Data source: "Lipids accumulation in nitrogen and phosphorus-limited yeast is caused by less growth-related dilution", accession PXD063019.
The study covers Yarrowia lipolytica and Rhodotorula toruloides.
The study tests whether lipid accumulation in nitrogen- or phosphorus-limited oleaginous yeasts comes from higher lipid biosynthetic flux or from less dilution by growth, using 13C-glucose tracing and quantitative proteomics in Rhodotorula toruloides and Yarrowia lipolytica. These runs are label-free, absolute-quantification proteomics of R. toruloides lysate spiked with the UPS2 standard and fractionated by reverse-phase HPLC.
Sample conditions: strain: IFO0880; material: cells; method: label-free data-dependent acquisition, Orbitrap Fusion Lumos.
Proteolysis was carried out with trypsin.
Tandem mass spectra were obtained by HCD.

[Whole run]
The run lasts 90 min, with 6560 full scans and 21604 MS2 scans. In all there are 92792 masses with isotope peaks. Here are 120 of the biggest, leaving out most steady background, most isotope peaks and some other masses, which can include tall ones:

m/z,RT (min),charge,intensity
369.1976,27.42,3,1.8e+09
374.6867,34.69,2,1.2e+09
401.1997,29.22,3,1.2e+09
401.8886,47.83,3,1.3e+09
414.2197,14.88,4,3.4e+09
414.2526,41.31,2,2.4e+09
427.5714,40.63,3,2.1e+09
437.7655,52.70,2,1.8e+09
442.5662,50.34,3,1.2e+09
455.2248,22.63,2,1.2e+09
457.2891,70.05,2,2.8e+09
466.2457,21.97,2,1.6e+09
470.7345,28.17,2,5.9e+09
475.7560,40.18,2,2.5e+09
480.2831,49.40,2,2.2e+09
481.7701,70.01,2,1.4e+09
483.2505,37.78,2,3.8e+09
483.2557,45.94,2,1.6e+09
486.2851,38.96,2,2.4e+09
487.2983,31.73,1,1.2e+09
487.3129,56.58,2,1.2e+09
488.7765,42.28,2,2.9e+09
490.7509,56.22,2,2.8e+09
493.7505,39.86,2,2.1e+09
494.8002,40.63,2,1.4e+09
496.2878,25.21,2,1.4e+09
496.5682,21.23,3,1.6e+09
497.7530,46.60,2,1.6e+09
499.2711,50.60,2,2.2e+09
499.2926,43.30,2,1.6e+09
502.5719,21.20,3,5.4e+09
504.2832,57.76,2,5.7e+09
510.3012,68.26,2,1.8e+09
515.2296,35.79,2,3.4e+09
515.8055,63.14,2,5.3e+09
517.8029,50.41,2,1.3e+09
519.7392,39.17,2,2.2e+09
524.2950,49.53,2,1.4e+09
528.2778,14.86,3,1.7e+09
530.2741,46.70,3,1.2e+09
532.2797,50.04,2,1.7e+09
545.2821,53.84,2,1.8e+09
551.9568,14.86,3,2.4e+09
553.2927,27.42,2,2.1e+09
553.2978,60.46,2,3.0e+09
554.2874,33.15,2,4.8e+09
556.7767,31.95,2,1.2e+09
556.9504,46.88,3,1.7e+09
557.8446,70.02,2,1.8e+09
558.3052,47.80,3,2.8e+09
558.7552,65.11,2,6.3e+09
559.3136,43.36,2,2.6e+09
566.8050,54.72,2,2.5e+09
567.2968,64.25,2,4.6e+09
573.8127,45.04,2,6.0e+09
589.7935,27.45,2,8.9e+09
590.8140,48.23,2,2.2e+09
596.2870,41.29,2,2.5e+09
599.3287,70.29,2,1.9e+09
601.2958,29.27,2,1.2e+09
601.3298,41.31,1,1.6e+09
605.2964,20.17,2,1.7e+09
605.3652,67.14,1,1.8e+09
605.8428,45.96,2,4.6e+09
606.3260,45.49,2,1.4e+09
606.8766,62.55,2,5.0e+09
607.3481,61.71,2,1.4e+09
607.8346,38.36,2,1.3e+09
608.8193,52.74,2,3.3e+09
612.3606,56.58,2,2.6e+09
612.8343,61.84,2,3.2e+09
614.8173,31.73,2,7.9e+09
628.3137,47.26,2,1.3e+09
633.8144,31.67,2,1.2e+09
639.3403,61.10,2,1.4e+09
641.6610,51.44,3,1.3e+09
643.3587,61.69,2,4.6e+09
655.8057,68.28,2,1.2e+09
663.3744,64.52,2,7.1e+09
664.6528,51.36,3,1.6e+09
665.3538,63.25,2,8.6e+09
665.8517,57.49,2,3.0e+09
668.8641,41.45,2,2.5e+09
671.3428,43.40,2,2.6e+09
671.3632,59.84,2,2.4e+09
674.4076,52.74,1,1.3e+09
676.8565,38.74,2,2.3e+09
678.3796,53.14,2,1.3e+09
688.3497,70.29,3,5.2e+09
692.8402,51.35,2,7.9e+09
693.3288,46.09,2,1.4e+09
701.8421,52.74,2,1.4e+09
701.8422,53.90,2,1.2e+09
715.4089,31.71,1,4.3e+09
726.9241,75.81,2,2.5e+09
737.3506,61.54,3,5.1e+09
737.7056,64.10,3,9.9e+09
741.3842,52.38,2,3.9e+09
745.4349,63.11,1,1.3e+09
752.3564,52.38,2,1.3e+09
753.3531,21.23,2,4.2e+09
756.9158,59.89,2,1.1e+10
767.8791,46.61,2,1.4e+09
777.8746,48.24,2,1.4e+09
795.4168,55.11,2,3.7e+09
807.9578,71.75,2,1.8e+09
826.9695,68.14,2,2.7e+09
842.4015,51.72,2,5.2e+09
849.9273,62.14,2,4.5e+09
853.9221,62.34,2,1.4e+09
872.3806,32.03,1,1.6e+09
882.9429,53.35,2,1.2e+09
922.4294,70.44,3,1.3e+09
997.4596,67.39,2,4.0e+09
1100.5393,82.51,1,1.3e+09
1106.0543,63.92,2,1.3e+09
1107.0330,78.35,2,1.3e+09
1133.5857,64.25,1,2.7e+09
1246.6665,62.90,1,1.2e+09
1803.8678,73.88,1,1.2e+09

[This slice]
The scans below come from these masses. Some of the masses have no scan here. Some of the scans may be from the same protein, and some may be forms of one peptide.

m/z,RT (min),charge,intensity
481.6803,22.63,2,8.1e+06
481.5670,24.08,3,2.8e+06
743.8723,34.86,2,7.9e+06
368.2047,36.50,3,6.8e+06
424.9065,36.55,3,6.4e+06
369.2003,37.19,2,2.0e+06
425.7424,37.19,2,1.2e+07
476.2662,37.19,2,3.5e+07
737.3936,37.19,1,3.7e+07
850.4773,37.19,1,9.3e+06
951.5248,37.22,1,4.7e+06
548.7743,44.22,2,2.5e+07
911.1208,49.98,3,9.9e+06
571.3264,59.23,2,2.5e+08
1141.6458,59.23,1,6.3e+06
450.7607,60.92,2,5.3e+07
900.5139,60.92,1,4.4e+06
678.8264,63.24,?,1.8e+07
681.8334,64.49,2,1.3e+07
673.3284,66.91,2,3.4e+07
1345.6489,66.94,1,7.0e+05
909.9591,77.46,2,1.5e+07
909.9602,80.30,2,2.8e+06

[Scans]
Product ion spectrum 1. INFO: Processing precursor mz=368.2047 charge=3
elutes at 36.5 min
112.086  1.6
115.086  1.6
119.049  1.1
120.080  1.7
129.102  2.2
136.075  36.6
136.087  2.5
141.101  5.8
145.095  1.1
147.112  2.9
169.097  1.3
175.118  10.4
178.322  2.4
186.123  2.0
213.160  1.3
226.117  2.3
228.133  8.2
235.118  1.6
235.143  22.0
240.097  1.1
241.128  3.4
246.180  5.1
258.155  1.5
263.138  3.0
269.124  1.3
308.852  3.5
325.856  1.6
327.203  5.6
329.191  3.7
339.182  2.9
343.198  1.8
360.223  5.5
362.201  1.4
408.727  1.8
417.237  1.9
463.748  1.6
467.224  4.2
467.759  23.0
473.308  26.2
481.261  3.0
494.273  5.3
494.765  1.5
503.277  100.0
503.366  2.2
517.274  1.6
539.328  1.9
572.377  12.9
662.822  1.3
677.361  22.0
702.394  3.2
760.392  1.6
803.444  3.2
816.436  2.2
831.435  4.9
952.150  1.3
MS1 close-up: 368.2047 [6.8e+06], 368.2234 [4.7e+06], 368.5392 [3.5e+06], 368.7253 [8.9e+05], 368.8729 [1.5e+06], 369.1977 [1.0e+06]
Peak identities: y1+ +R = 175.118, y3+ +YE = 467.224, y5+ +PI = 677.361, y5++ = 339.182, y6++ +R = 417.237, y7++ +T = 467.759, y8++ +A = 503.277, b2+ +PA = 169.097, y6-NH3+ = 816.436, y8-H2O++ = 494.273, y8-NH3++ = 494.765, a2+ = 141.101, prec-H2O+++ = 362.201, internal TR = 258.155, internal ATR = 329.191, immonium R-NH3 = 112.086, immonium Y = 136.075
Suggested sequence: PATRPIYER
Match probability: 0.99
Source protein: Pre-mRNA-splicing factor SYF1 (FGENESH: predicted gene_4.98, A0A0K3CGZ9)

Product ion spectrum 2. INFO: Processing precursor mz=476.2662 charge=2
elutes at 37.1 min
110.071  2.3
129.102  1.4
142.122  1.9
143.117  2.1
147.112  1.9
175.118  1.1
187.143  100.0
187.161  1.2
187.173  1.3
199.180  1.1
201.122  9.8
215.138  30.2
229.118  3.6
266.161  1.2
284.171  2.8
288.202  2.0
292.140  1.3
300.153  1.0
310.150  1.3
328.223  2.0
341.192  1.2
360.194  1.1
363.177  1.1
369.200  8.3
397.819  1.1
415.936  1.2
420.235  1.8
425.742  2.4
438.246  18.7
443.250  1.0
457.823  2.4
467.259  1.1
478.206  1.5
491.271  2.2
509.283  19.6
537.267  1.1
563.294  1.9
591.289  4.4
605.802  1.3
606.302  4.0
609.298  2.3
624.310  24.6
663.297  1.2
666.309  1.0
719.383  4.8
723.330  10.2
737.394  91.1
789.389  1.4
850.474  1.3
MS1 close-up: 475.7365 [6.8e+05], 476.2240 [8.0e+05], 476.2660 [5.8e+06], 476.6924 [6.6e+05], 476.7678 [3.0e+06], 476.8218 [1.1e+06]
Peak identities: y1+ +K = 147.112, y2+ +H = 284.171, y3+ +G = 341.192, y4+ +P = 438.246, y5+ +A = 509.283, y6+ +D = 624.310, y7+ +L = 737.394, y7++ = 369.200, y8+ +I = 850.474, y8++ = 425.742, b2+ +TI = 215.138, b3+ +L = 328.223, b4+ +D = 443.250, y1-H2O+ = 129.102, y2-H2O+ = 266.161, y4-H2O+ = 420.235, y6-H2O+ = 606.302, y7-H2O+ = 719.383, y7-H2O++ = 360.194, a2+ = 187.143, prec-H2O++ = 467.259, internal LD-CO = 201.122, internal LD = 229.118, internal PGH = 292.140, internal LDA = 300.153, internal APGH = 363.177, immonium H = 110.071
Suggested sequence: TILDAPGHK
Match probability: 0.85
Close rivals: TLLDAPGHK (confidence 0.10)
Source protein: Eukaryotic peptide chain release factor GTP-binding subunit (AAT19DRAFT_9598, A0A2T0A2M1)

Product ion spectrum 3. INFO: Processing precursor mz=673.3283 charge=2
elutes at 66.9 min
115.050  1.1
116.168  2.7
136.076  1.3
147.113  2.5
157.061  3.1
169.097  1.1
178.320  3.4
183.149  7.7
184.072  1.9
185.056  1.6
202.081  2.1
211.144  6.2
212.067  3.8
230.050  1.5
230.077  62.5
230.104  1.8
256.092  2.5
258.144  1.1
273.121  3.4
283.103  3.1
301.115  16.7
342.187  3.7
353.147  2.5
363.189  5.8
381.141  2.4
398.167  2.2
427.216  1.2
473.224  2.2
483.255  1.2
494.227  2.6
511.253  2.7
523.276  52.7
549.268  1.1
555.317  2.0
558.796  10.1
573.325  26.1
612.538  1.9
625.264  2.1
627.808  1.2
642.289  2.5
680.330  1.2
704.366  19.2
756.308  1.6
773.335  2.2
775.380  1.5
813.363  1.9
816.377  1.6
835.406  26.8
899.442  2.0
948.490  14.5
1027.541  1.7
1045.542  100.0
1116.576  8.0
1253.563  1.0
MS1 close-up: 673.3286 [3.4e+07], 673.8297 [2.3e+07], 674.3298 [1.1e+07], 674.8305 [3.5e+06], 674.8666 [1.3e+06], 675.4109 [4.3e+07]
Peak identities: y1+ +K = 147.113, y3+ +SE = 363.189, y5+ +PI = 573.325, y6+ +M = 704.366, y7+ +M = 835.406, y8+ +L = 948.490, y9+ +P = 1045.542, y9++ = 523.276, y10+ +A = 1116.576, y10++ = 558.796, b2+ +NN[+0.9840] = 230.077, b3+ +A = 301.115, b4+ +P = 398.167, b5+ +L = 511.253, b6+ +M = 642.289, b7+ +M = 773.335, y2-H2O+ = 258.144, y5-H2O+ = 555.317, y9-H2O+ = 1027.541, b2-H2O+ = 212.067, b3-H2O+ = 283.103, b4-NH3+ = 381.141, b5-NH3+ = 494.227, b6-NH3+ = 625.264, b7-NH3+ = 756.308, a2+ = 202.081, a3+ = 273.121, a5+ = 483.255, internal AP = 169.097, internal PL-CO = 183.149, internal PL = 211.144, internal PLM = 342.187, internal PISE = 427.216, internal PLMM = 473.224
Suggested sequence: NN[+0.9840]APLMMPISEK
Match probability: 0.90
Close rivals: N[+0.9840]NAPLMMPISEK (confidence 0.05)
Source protein: Eukaryotic peptide chain release factor GTP-binding subunit (AAT19DRAFT_9598, A0A2T0A2M1)

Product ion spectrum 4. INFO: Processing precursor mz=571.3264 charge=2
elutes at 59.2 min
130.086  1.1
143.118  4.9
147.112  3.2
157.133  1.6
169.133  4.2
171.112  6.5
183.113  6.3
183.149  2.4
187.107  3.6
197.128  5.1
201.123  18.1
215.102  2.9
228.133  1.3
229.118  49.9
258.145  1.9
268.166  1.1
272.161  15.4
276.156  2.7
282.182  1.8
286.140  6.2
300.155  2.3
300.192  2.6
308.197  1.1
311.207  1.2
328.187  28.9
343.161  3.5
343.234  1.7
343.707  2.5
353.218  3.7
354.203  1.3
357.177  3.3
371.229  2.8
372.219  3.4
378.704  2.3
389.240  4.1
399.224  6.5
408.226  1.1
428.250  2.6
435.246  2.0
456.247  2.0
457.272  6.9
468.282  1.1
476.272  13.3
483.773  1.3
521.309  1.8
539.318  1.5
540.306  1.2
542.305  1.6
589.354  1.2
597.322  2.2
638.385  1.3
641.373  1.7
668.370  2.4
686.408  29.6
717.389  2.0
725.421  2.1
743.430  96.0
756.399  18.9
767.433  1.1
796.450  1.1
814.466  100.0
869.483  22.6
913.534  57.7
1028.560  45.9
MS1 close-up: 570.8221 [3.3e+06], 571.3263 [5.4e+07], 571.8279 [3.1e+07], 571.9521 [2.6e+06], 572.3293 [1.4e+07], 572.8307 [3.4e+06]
Peak identities: y1+ +K = 147.112, y2+ +E = 276.156, y3+ +L = 389.240, y4+ +S = 476.272, y5+ +I = 589.354, y6+ +P = 686.408, y6++ = 343.707, y7+ +G = 743.430, y7++ = 372.219, y8+ +A = 814.466, y9+ +V = 913.534, y9++ = 457.272, y10+ +D = 1028.560, b2+ +ID = 229.118, b3+ +V = 328.187, b4+ +A = 399.224, b5+ +G = 456.247, y1-NH3+ = 130.086, y2-H2O+ = 258.145, y3-H2O+ = 371.229, y7-H2O+ = 725.421, y8-H2O+ = 796.450, a2+ = 201.123, a3+ = 300.192, a5+ = 428.250, internal VA-CO = 143.118, internal VA = 171.112, internal DV-CO = 187.107, internal DV = 215.102, internal VAG = 228.133, internal GPI = 268.166, internal DVA = 286.140, internal DVAG = 343.161, internal PISLE = 540.306
Suggested sequence: IDVAGPISLEK
Match probability: 0.99
Source protein: Eukaryotic peptide chain release factor GTP-binding subunit (AAT19DRAFT_9598, A0A2T0A2M1)

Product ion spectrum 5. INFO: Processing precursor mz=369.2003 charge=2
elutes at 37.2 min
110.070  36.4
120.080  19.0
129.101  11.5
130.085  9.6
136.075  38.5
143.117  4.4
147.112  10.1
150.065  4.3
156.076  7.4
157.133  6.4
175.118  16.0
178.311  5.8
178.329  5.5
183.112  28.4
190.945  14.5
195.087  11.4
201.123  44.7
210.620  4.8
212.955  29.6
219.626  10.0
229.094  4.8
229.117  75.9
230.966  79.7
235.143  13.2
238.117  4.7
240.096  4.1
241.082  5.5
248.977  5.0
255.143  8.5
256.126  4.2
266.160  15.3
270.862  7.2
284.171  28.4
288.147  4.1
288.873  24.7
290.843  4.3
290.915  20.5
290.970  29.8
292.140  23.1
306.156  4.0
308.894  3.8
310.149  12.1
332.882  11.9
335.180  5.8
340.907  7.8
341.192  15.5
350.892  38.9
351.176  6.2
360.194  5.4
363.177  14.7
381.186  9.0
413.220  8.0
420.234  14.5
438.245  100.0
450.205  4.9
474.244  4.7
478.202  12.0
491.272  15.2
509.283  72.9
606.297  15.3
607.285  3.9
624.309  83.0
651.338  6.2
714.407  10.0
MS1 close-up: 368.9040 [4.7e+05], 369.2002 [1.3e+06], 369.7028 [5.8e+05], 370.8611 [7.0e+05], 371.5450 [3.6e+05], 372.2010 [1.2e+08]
Relative to scan 2, this peptide measures about 214.13 Da lighter. The two peak together, so the shorter may have broken off the longer in the ion source. Shared peaks include that scan's y1+, y2+, y3+, y4+, y5+ and y6+. Shifted by that mass: scan 2's b4+ to 229.117 (b2+ here).
Peak identities: y1+ +K = 147.112, y2+ +H = 284.171, y3+ +G = 341.192, y4+ +P = 438.245, y4++ = 219.626, y5+ +A = 509.283, y5++ = 255.143, y6+ +D = 624.309, b2+ +LD = 229.117, y1-H2O+ = 129.101, y1-NH3+ = 130.085, y2-H2O+ = 266.160, y4-H2O+ = 420.234, y6-H2O+ = 606.297, y6-NH3+ = 607.285, a2+ = 201.123, prec-H2O++ = 360.194, internal GH = 195.087, internal PGH = 292.140, internal APGH = 363.177, immonium H = 110.070
Suggested sequence: LDAPGHK
Match probability: 0.99
Source protein: Eukaryotic peptide chain release factor GTP-binding subunit (AAT19DRAFT_9598, A0A2T0A2M1)

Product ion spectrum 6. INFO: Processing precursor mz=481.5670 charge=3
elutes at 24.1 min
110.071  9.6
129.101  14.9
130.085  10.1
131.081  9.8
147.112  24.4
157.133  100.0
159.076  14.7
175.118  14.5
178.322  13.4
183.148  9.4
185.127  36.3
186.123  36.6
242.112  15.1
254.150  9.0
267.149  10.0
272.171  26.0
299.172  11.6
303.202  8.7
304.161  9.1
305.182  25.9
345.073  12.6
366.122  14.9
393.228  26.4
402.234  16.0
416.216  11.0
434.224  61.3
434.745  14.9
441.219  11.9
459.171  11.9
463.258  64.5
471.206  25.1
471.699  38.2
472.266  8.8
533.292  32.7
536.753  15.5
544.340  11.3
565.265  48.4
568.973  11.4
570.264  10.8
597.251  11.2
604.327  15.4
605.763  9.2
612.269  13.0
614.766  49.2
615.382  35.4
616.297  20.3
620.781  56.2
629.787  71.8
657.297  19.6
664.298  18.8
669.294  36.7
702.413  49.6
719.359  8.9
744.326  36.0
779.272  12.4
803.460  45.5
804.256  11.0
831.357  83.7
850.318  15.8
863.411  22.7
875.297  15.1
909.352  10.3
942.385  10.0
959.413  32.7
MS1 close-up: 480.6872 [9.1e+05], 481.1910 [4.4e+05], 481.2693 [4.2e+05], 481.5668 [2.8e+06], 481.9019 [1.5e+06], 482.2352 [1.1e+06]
Peak identities: y1+ +R = 175.118, y2+ +E = 304.161, y3+ +H = 441.219, y4+ +E = 570.264, y5+ +S = 657.297, y6+ +S = 744.326, y7+ +S = 831.357, y8+ +Q = 959.413, y9++ +L = 536.753, y10++ +G = 565.265, y11++ +E = 629.787, b2+ +AL = 185.127, y8-NH3+ = 942.385, y8-H2O++ = 471.206, y8-NH3++ = 471.699, y11-H2O++ = 620.781, a2+ = 157.133, internal GLQ = 299.172, internal LQSS = 416.216, immonium H = 110.071
Suggested sequence: ALEGLQSSSEHER
Match probability: 0.99
Source protein: BY PROTMAP: gi|472583813|gb|EMS21437.1| carnitine O-acetyltransferase [Rhodosporidium toruloides NP11] gi|647402230|emb|CDR48512.1| RHTO0S18e01684g1_1 [Rhodosporidium toruloides] (FGENESH: predicted gene_4.66, A0A0K3C9K2)

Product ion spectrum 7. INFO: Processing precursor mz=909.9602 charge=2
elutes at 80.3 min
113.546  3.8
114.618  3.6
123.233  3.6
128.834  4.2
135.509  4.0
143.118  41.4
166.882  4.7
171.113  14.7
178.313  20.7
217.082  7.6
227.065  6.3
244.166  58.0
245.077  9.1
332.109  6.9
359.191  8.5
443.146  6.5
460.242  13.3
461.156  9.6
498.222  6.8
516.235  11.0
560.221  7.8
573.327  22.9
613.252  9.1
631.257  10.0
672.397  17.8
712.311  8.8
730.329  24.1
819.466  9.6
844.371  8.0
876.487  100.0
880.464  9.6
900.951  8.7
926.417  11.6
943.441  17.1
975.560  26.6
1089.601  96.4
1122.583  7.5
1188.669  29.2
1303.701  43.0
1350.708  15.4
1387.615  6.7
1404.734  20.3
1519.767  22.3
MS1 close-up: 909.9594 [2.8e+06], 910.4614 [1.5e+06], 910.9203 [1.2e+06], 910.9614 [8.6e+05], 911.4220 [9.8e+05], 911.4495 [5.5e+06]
Peak identities: y2+ +PK = 244.166, y3+ +D = 359.191, y4+ +T = 460.242, y5+ +L = 573.327, y6+ +V = 672.397, y7+ +F = 819.466, y8+ +G = 876.487, y9+ +V = 975.560, y10+ +N = 1089.601, y11+ +V = 1188.669, y12+ +D = 1303.701, y13+ +T = 1404.734, y14+ +D = 1519.767, b2+ +GI = 171.113, b5+ +EDT = 516.235, b6+ +D = 631.257, b7+ +V = 730.329, b8+ +N = 844.371, b9+ +V = 943.441, b5-H2O+ = 498.222, b6-H2O+ = 613.252, b7-H2O+ = 712.311, b9-NH3+ = 926.417, a2+ = 143.118, prec-H2O++ = 900.951, internal DT = 217.082, internal ED-H2O = 227.065, internal ED = 245.077, internal DTD = 332.109, internal EDTD = 461.156
Suggested sequence: GIEDTDVNVGFVLTDPK
Match probability: 0.99
Source protein: Eukaryotic peptide chain release factor GTP-binding subunit (AAT19DRAFT_9598, A0A2T0A2M1)

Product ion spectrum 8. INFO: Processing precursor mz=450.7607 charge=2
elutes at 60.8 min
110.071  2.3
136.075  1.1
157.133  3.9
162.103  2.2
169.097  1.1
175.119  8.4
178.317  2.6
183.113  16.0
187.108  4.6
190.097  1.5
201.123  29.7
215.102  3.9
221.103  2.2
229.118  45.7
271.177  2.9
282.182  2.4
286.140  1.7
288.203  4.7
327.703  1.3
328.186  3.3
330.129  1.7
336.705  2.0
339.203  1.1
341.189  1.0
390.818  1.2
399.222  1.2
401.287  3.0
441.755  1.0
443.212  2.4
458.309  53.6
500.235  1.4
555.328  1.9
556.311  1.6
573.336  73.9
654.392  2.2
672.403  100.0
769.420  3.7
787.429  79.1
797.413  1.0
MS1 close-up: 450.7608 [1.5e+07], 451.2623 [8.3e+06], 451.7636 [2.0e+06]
Peak identities: y1+ +R = 175.119, y2+ +I = 288.203, y3+ +L = 401.287, y4+ +G = 458.309, y5+ +D = 573.336, y6+ +V = 672.403, y6++ = 336.705, y7+ +D = 787.429, b2+ +LD = 229.118, b3+ +V = 328.186, b4+ +D = 443.212, b5+ +G = 500.235, y2-NH3+ = 271.177, y5-H2O+ = 555.328, y5-NH3+ = 556.311, y6-H2O+ = 654.392, y6-H2O++ = 327.703, y7-H2O+ = 769.420, a2+ = 201.123, prec-H2O++ = 441.755, internal DV-CO = 187.108, internal DV = 215.102, internal DGL = 286.140, internal DVD = 330.129, internal DGLI = 399.222
Suggested sequence: LDVDGLIR
Match probability: 0.99
Source protein: Pre-mRNA-splicing factor SYF1 (FGENESH: predicted gene_4.98, A0A0K3CGZ9)

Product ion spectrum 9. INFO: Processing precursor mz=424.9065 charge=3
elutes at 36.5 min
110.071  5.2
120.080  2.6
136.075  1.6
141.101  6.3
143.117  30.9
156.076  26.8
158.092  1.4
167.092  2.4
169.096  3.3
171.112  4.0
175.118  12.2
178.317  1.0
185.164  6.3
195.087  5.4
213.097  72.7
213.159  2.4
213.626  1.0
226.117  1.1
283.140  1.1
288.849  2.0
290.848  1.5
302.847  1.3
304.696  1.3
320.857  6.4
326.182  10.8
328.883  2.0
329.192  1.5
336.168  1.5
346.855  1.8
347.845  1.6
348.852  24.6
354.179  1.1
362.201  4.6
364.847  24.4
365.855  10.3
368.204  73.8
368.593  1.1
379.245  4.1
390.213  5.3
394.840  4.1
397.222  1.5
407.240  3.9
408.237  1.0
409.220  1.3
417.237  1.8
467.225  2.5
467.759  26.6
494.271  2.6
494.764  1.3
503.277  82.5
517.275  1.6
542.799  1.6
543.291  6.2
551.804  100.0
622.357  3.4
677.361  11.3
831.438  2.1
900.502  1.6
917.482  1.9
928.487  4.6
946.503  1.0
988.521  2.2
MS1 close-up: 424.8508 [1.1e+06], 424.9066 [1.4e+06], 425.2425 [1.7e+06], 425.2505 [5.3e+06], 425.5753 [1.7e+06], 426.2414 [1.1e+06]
Against scan 1, the neutral mass is about 170.11 Da heavier. Shared peaks include scan 1's y1+, y3+, y5+, y6++, y7++ and y8++.
Peak identities: y1+ +R = 175.118, y3+ +YE = 467.225, y5+ +PI = 677.361, y6++ +R = 417.237, y7++ +T = 467.759, y8++ +A = 503.277, y9++ +P = 551.804, y9+++ = 368.204, b2+ +GL = 171.112, y1-NH3+ = 158.092, y7-NH3+ = 917.482, y8-NH3+ = 988.521, y8-H2O++ = 494.271, y8-NH3++ = 494.764, y9-H2O++ = 542.799, y9-NH3++ = 543.291, a2+ = 143.117, internal PA-CO = 141.101, internal PA = 169.096, internal ATR = 329.192, immonium Y = 136.075
Suggested sequence: GLPATRPIYER
Match probability: 0.99
Source protein: Pre-mRNA-splicing factor SYF1 (FGENESH: predicted gene_4.98, A0A0K3CGZ9)

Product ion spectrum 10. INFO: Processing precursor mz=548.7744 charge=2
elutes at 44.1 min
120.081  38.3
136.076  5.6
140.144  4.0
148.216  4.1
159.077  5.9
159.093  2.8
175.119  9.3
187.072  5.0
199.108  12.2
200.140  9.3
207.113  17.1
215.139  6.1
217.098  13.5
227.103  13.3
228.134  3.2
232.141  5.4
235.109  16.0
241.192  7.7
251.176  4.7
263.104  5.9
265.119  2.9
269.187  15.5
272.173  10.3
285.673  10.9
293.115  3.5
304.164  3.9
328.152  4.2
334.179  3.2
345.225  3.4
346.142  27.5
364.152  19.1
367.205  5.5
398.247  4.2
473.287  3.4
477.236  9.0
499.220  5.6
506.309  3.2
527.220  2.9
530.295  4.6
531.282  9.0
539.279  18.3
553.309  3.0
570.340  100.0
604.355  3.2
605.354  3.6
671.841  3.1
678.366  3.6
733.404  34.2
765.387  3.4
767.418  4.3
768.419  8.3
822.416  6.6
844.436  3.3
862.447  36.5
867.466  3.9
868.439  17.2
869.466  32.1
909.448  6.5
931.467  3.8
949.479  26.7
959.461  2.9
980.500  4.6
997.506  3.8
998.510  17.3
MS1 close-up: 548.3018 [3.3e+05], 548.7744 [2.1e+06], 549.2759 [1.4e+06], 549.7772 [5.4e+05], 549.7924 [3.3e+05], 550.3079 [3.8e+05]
Peak identities: y1+ +R = 175.119, y2+ +G = 232.141, y3+ +L = 345.225, y4+ +Q = 473.287, y5+ +P = 570.340, y5++ = 285.673, y6+ +Y = 733.404, y6++ = 367.205, y7+ +E = 862.447, y8+ +S = 949.479, b2+ +FS = 235.109, b3+ +E = 364.152, b4+ +Y = 527.220, y5-NH3+ = 553.309, y7-H2O+ = 844.436, y8-H2O+ = 931.467, b2-H2O+ = 217.098, b3-H2O+ = 346.142, a2+ = 207.113, a4+ = 499.220, internal EY-CO = 265.119, internal EY = 293.115, immonium F = 120.081, immonium Y = 136.076
Suggested sequence: FSEYPQLGR
Match probability: 0.99
Source protein: Eukaryotic peptide chain release factor GTP-binding subunit (AAT19DRAFT_9598, A0A2T0A2M1)

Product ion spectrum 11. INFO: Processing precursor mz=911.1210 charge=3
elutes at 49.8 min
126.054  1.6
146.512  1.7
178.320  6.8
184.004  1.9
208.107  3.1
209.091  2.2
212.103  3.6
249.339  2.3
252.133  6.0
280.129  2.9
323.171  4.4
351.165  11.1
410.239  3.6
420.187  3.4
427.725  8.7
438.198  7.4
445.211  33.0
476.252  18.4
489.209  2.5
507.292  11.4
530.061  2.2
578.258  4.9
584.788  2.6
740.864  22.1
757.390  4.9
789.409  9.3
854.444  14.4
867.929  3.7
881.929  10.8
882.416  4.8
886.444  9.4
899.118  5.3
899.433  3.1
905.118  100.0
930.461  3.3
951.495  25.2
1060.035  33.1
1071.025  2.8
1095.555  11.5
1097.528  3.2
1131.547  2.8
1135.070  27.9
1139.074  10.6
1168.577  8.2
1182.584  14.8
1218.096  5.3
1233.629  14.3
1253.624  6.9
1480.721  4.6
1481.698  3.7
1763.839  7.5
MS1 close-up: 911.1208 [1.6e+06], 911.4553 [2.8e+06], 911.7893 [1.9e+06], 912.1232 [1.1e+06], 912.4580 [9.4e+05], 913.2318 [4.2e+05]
Peak identities: y4+ = 445.211, y7+ +PSK = 757.390, y8+ +P = 854.444, y8++ = 427.725, y9+ +P = 951.495, y9++ = 476.252, y12+ +PNA = 1233.629, y20++ = 1060.035, y21++ +A = 1095.555, y22++ +S = 1139.074, y23++ +S = 1182.584, y24++ +A = 1218.096, y25++ +A = 1253.624, b2-H2O+ = 208.107, b2-NH3+ = 209.091, b3-NH3+ = 280.129, b4-NH3+ = 351.165, b5-NH3+ = 438.198, b15-H2O+ = 1480.721, b15-NH3+ = 1481.698, b15-H2O++ = 740.864, b18-NH3+ = 1763.839, b18-H2O++ = 881.929, b18-NH3++ = 882.416, b19-H2O++ = 930.461, b22-H2O++ = 1071.025, b23-H2O++ = 1135.070, prec-H2O+++ = 905.118, internal PN = 212.103, internal PPSK = 410.239, internal PPPSK = 507.292
Suggested sequence: QPAASSAPFVRPSSDPNAPPPSKPPTM
Match probability: 0.90
Source protein: Eukaryotic peptide chain release factor GTP-binding subunit (AAT19DRAFT_9598, A0A2T0A2M1)

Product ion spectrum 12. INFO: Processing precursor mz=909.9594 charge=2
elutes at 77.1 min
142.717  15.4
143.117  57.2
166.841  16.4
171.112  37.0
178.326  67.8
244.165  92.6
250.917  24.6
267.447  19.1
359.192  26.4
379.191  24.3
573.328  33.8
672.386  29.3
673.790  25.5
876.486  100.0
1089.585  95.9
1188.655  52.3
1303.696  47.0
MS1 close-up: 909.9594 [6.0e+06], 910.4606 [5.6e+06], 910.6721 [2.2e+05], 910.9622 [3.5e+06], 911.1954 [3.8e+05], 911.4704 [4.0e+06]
Same precursor as scan 7, but 3 min earlier. The peaks in common include scan 7's y2+, y3+, y5+, y6+, y8+, y10+, y11+ and y12+.
Peak identities: y2+ +PK = 244.165, y3+ +D = 359.192, y5+ +LT = 573.328, y6+ +V = 672.386, y8+ +GF = 876.486, y10+ +NV = 1089.585, y11+ +V = 1188.655, y12+ +D = 1303.696, b2+ +GI = 171.112, a2+ = 143.117
Suggested sequence: GIEDTDVNVGFVLTDPK
Match probability: 0.99
Source protein: Eukaryotic peptide chain release factor GTP-binding subunit (AAT19DRAFT_9598, A0A2T0A2M1)

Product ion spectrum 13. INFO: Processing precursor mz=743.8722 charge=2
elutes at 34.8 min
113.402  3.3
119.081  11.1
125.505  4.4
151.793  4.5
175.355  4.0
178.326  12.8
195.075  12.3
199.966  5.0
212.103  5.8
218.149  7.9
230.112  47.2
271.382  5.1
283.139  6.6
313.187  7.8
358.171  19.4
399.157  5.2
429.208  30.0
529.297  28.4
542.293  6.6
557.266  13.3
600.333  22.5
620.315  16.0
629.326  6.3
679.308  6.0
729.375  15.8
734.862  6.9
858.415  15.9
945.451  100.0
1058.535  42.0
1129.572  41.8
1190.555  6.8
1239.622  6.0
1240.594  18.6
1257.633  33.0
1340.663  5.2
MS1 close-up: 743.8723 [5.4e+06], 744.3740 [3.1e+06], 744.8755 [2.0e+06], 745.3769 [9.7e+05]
Peak identities: y2+ +AK = 218.149, y5+ +PDV = 529.297, y6+ +A = 600.333, y7+ +E = 729.375, y8+ +E = 858.415, y9+ +S = 945.451, y10+ +I = 1058.535, y11+ +A = 1129.572, y12+ +Q = 1257.633, b2+ +TQ = 230.112, b3+ +Q = 358.171, b4+ +A = 429.208, b5+ +I = 542.293, b6+ +S = 629.326, y12-H2O+ = 1239.622, y12-NH3+ = 1240.594, y12-H2O++ = 620.315, b2-H2O+ = 212.103, prec-H2O++ = 734.862, internal QAI = 313.187
Suggested sequence: TQQAISEEAPDVAK
Match probability: 0.99
Source protein: Eukaryotic peptide chain release factor GTP-binding subunit (AAT19DRAFT_9598, A0A2T0A2M1)

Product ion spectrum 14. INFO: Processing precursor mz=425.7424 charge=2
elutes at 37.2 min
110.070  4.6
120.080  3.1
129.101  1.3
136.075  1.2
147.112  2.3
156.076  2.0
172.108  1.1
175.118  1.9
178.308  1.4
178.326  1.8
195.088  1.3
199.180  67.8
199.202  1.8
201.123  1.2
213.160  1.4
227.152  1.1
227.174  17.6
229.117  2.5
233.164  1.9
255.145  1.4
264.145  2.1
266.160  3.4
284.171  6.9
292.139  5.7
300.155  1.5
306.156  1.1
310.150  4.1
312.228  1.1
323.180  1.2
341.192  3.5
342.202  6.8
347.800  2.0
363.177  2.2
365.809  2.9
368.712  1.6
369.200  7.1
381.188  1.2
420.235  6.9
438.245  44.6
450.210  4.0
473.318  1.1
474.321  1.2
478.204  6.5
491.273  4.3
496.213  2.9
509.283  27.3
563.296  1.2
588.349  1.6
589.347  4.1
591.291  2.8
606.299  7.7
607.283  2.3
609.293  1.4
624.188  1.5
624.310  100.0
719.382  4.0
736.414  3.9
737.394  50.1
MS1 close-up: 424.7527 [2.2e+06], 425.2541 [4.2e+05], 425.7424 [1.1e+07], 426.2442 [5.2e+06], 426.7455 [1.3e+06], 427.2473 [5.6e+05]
Against scan 2, the neutral mass is about 101.05 Da lighter. Recurring here: that scan's y1+, y2+, y3+, y4+, y5+, y6+, y7+ and y7++. Moved by the same mass: scan 2's b3+ to 227.174 (b2+ here), b4+ to 342.202 (b3+ here).
Peak identities: y1+ +K = 147.112, y2+ +H = 284.171, y3+ +G = 341.192, y4+ +P = 438.245, y5+ +A = 509.283, y5++ = 255.145, y6+ +D = 624.310, y7+ +L = 737.394, y7++ = 369.200, b2+ +IL = 227.174, b3+ +D = 342.202, y1-H2O+ = 129.101, y2-H2O+ = 266.160, y3-H2O+ = 323.180, y4-H2O+ = 420.235, y6-H2O+ = 606.299, y6-NH3+ = 607.283, y7-H2O+ = 719.382, a2+ = 199.180, internal GH = 195.088, internal LD-CO = 201.123, internal LD = 229.117, internal PGH = 292.139, internal LDA = 300.155, internal APGH = 363.177, immonium H = 110.070
Suggested sequence: ILDAPGHK
Match probability: 0.85
Close rivals: LLDAPGHK (confidence 0.10)
Source protein: Eukaryotic peptide chain release factor GTP-binding subunit (AAT19DRAFT_9598, A0A2T0A2M1)

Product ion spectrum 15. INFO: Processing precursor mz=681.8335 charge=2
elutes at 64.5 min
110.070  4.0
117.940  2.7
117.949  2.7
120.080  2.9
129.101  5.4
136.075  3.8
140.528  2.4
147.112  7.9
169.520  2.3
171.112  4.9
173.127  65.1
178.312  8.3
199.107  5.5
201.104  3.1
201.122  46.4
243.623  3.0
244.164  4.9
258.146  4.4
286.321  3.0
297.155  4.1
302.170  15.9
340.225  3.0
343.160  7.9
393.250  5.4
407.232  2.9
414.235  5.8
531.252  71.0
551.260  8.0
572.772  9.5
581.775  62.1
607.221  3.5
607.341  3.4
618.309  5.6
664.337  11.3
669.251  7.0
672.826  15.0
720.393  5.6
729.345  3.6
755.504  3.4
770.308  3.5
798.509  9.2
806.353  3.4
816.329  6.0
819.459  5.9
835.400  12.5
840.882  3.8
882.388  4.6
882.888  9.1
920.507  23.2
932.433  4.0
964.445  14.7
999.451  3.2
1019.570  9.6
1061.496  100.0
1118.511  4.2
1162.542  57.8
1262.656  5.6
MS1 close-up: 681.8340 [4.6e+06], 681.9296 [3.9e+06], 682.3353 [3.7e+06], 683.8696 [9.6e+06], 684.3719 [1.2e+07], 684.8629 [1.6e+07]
Peak identities: y1+ +K = 147.112, y3+ +FV = 393.250, y5+ +VD = 607.341, y6+ +C[+125.0477] = 835.400, y7+ +E = 964.445, y8+ +P = 1061.496, y8++ = 531.252, y9+ +T = 1162.542, y9++ = 581.775, b2+ +TV = 201.122, b3+ +T = 302.170, y1-H2O+ = 129.101, y9-H2O++ = 572.772, a2+ = 173.127, prec-H2O++ = 672.826, internal TP-CO = 171.112, internal TP = 199.107, internal PEC[+125.0477]VD = 669.251, immonium F = 120.080
Suggested sequence: TVTPEC[+125.0477]VDFVK
Match probability: 0.99
Source protein: BY PROTMAP: gi|472583813|gb|EMS21437.1| carnitine O-acetyltransferase [Rhodosporidium toruloides NP11] gi|647402230|emb|CDR48512.1| RHTO0S18e01684g1_1 [Rhodosporidium toruloides] (FGENESH: predicted gene_4.66, A0A0K3C9K2)

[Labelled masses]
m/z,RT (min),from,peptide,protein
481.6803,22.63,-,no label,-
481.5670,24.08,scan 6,ALEGLQSSSEHER,BY PROTMAP: gi|472583813|gb|EMS21437.1| carnitine O-acetyltransferase [Rhodosporidium toruloides NP11] gi|647402230|emb|CDR48512.1| RHTO0S18e01684g1_1 [Rhodosporidium toruloides] (A0A0K3C9K2)
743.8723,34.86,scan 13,TQQAISEEAPDVAK,Eukaryotic peptide chain release factor GTP-binding subunit (A0A2T0A2M1)
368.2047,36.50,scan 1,PATRPIYER,Pre-mRNA-splicing factor SYF1 (A0A0K3CGZ9)
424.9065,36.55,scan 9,GLPATRPIYER,Pre-mRNA-splicing factor SYF1 (A0A0K3CGZ9)
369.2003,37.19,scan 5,LDAPGHK,Eukaryotic peptide chain release factor GTP-binding subunit (A0A2T0A2M1)
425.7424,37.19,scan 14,ILDAPGHK,Eukaryotic peptide chain release factor GTP-binding subunit (A0A2T0A2M1)
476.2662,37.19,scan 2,TILDAPGHK,Eukaryotic peptide chain release factor GTP-binding subunit (A0A2T0A2M1)
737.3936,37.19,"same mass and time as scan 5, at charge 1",LDAPGHK,Eukaryotic peptide chain release factor GTP-binding subunit (A0A2T0A2M1)
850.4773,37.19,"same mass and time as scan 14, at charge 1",ILDAPGHK,Eukaryotic peptide chain release factor GTP-binding subunit (A0A2T0A2M1)
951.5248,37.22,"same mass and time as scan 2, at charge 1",TILDAPGHK,Eukaryotic peptide chain release factor GTP-binding subunit (A0A2T0A2M1)
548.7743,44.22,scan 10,FSEYPQLGR,Eukaryotic peptide chain release factor GTP-binding subunit (A0A2T0A2M1)
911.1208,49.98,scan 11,QPAASSAPFVRPSSDPNAPPPSKPPTM,Eukaryotic peptide chain release factor GTP-binding subunit (A0A2T0A2M1)
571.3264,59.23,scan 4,IDVAGPISLEK,Eukaryotic peptide chain release factor GTP-binding subunit (A0A2T0A2M1)
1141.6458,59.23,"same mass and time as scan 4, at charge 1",IDVAGPISLEK,Eukaryotic peptide chain release factor GTP-binding subunit (A0A2T0A2M1)
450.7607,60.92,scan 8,LDVDGLIR,Pre-mRNA-splicing factor SYF1 (A0A0K3CGZ9)
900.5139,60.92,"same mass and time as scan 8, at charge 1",LDVDGLIR,Pre-mRNA-splicing factor SYF1 (A0A0K3CGZ9)
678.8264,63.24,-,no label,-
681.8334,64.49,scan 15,TVTPEC[+125.0477]VDFVK,BY PROTMAP: gi|472583813|gb|EMS21437.1| carnitine O-acetyltransferase [Rhodosporidium toruloides NP11] gi|647402230|emb|CDR48512.1| RHTO0S18e01684g1_1 [Rhodosporidium toruloides] (A0A0K3C9K2)
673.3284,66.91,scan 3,NN[+0.9840]APLMMPISEK (site uncertain),Eukaryotic peptide chain release factor GTP-binding subunit (A0A2T0A2M1)
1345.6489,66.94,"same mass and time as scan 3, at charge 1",NN[+0.9840]APLMMPISEK (site uncertain),Eukaryotic peptide chain release factor GTP-binding subunit (A0A2T0A2M1)
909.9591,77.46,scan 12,GIEDTDVNVGFVLTDPK,Eukaryotic peptide chain release factor GTP-binding subunit (A0A2T0A2M1)
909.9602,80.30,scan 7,GIEDTDVNVGFVLTDPK,Eukaryotic peptide chain release factor GTP-binding subunit (A0A2T0A2M1)

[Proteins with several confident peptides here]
- Scans 1, 8 and 9: 3 peptides of Pre-mRNA-splicing factor SYF1 (FGENESH: predicted gene_4.98, A0A0K3CGZ9). These scans cover residues 411-418 and 833-843 of its 1017 residues.
- Scans 2, 3, 4, 5, 7, 10, 11, 12, 13 and 14: 9 peptides of Eukaryotic peptide chain release factor GTP-binding subunit (AAT19DRAFT_9598, A0A2T0A2M1). These scans cover residues 120-146, 363-371, 508-519, 579-595, 668-687 and 705-718 of its 724 residues.
- Scans 6 and 15: 2 peptides of BY PROTMAP: gi|472583813|gb|EMS21437.1| carnitine O-acetyltransferase [Rhodosporidium toruloides NP11] gi|647402230|emb|CDR48512.1| RHTO0S18e01684g1_1 [Rhodosporidium toruloides] (FGENESH: predicted gene_4.66, A0A0K3C9K2). These scans cover residues 49-61 and 495-505 of its 754 residues.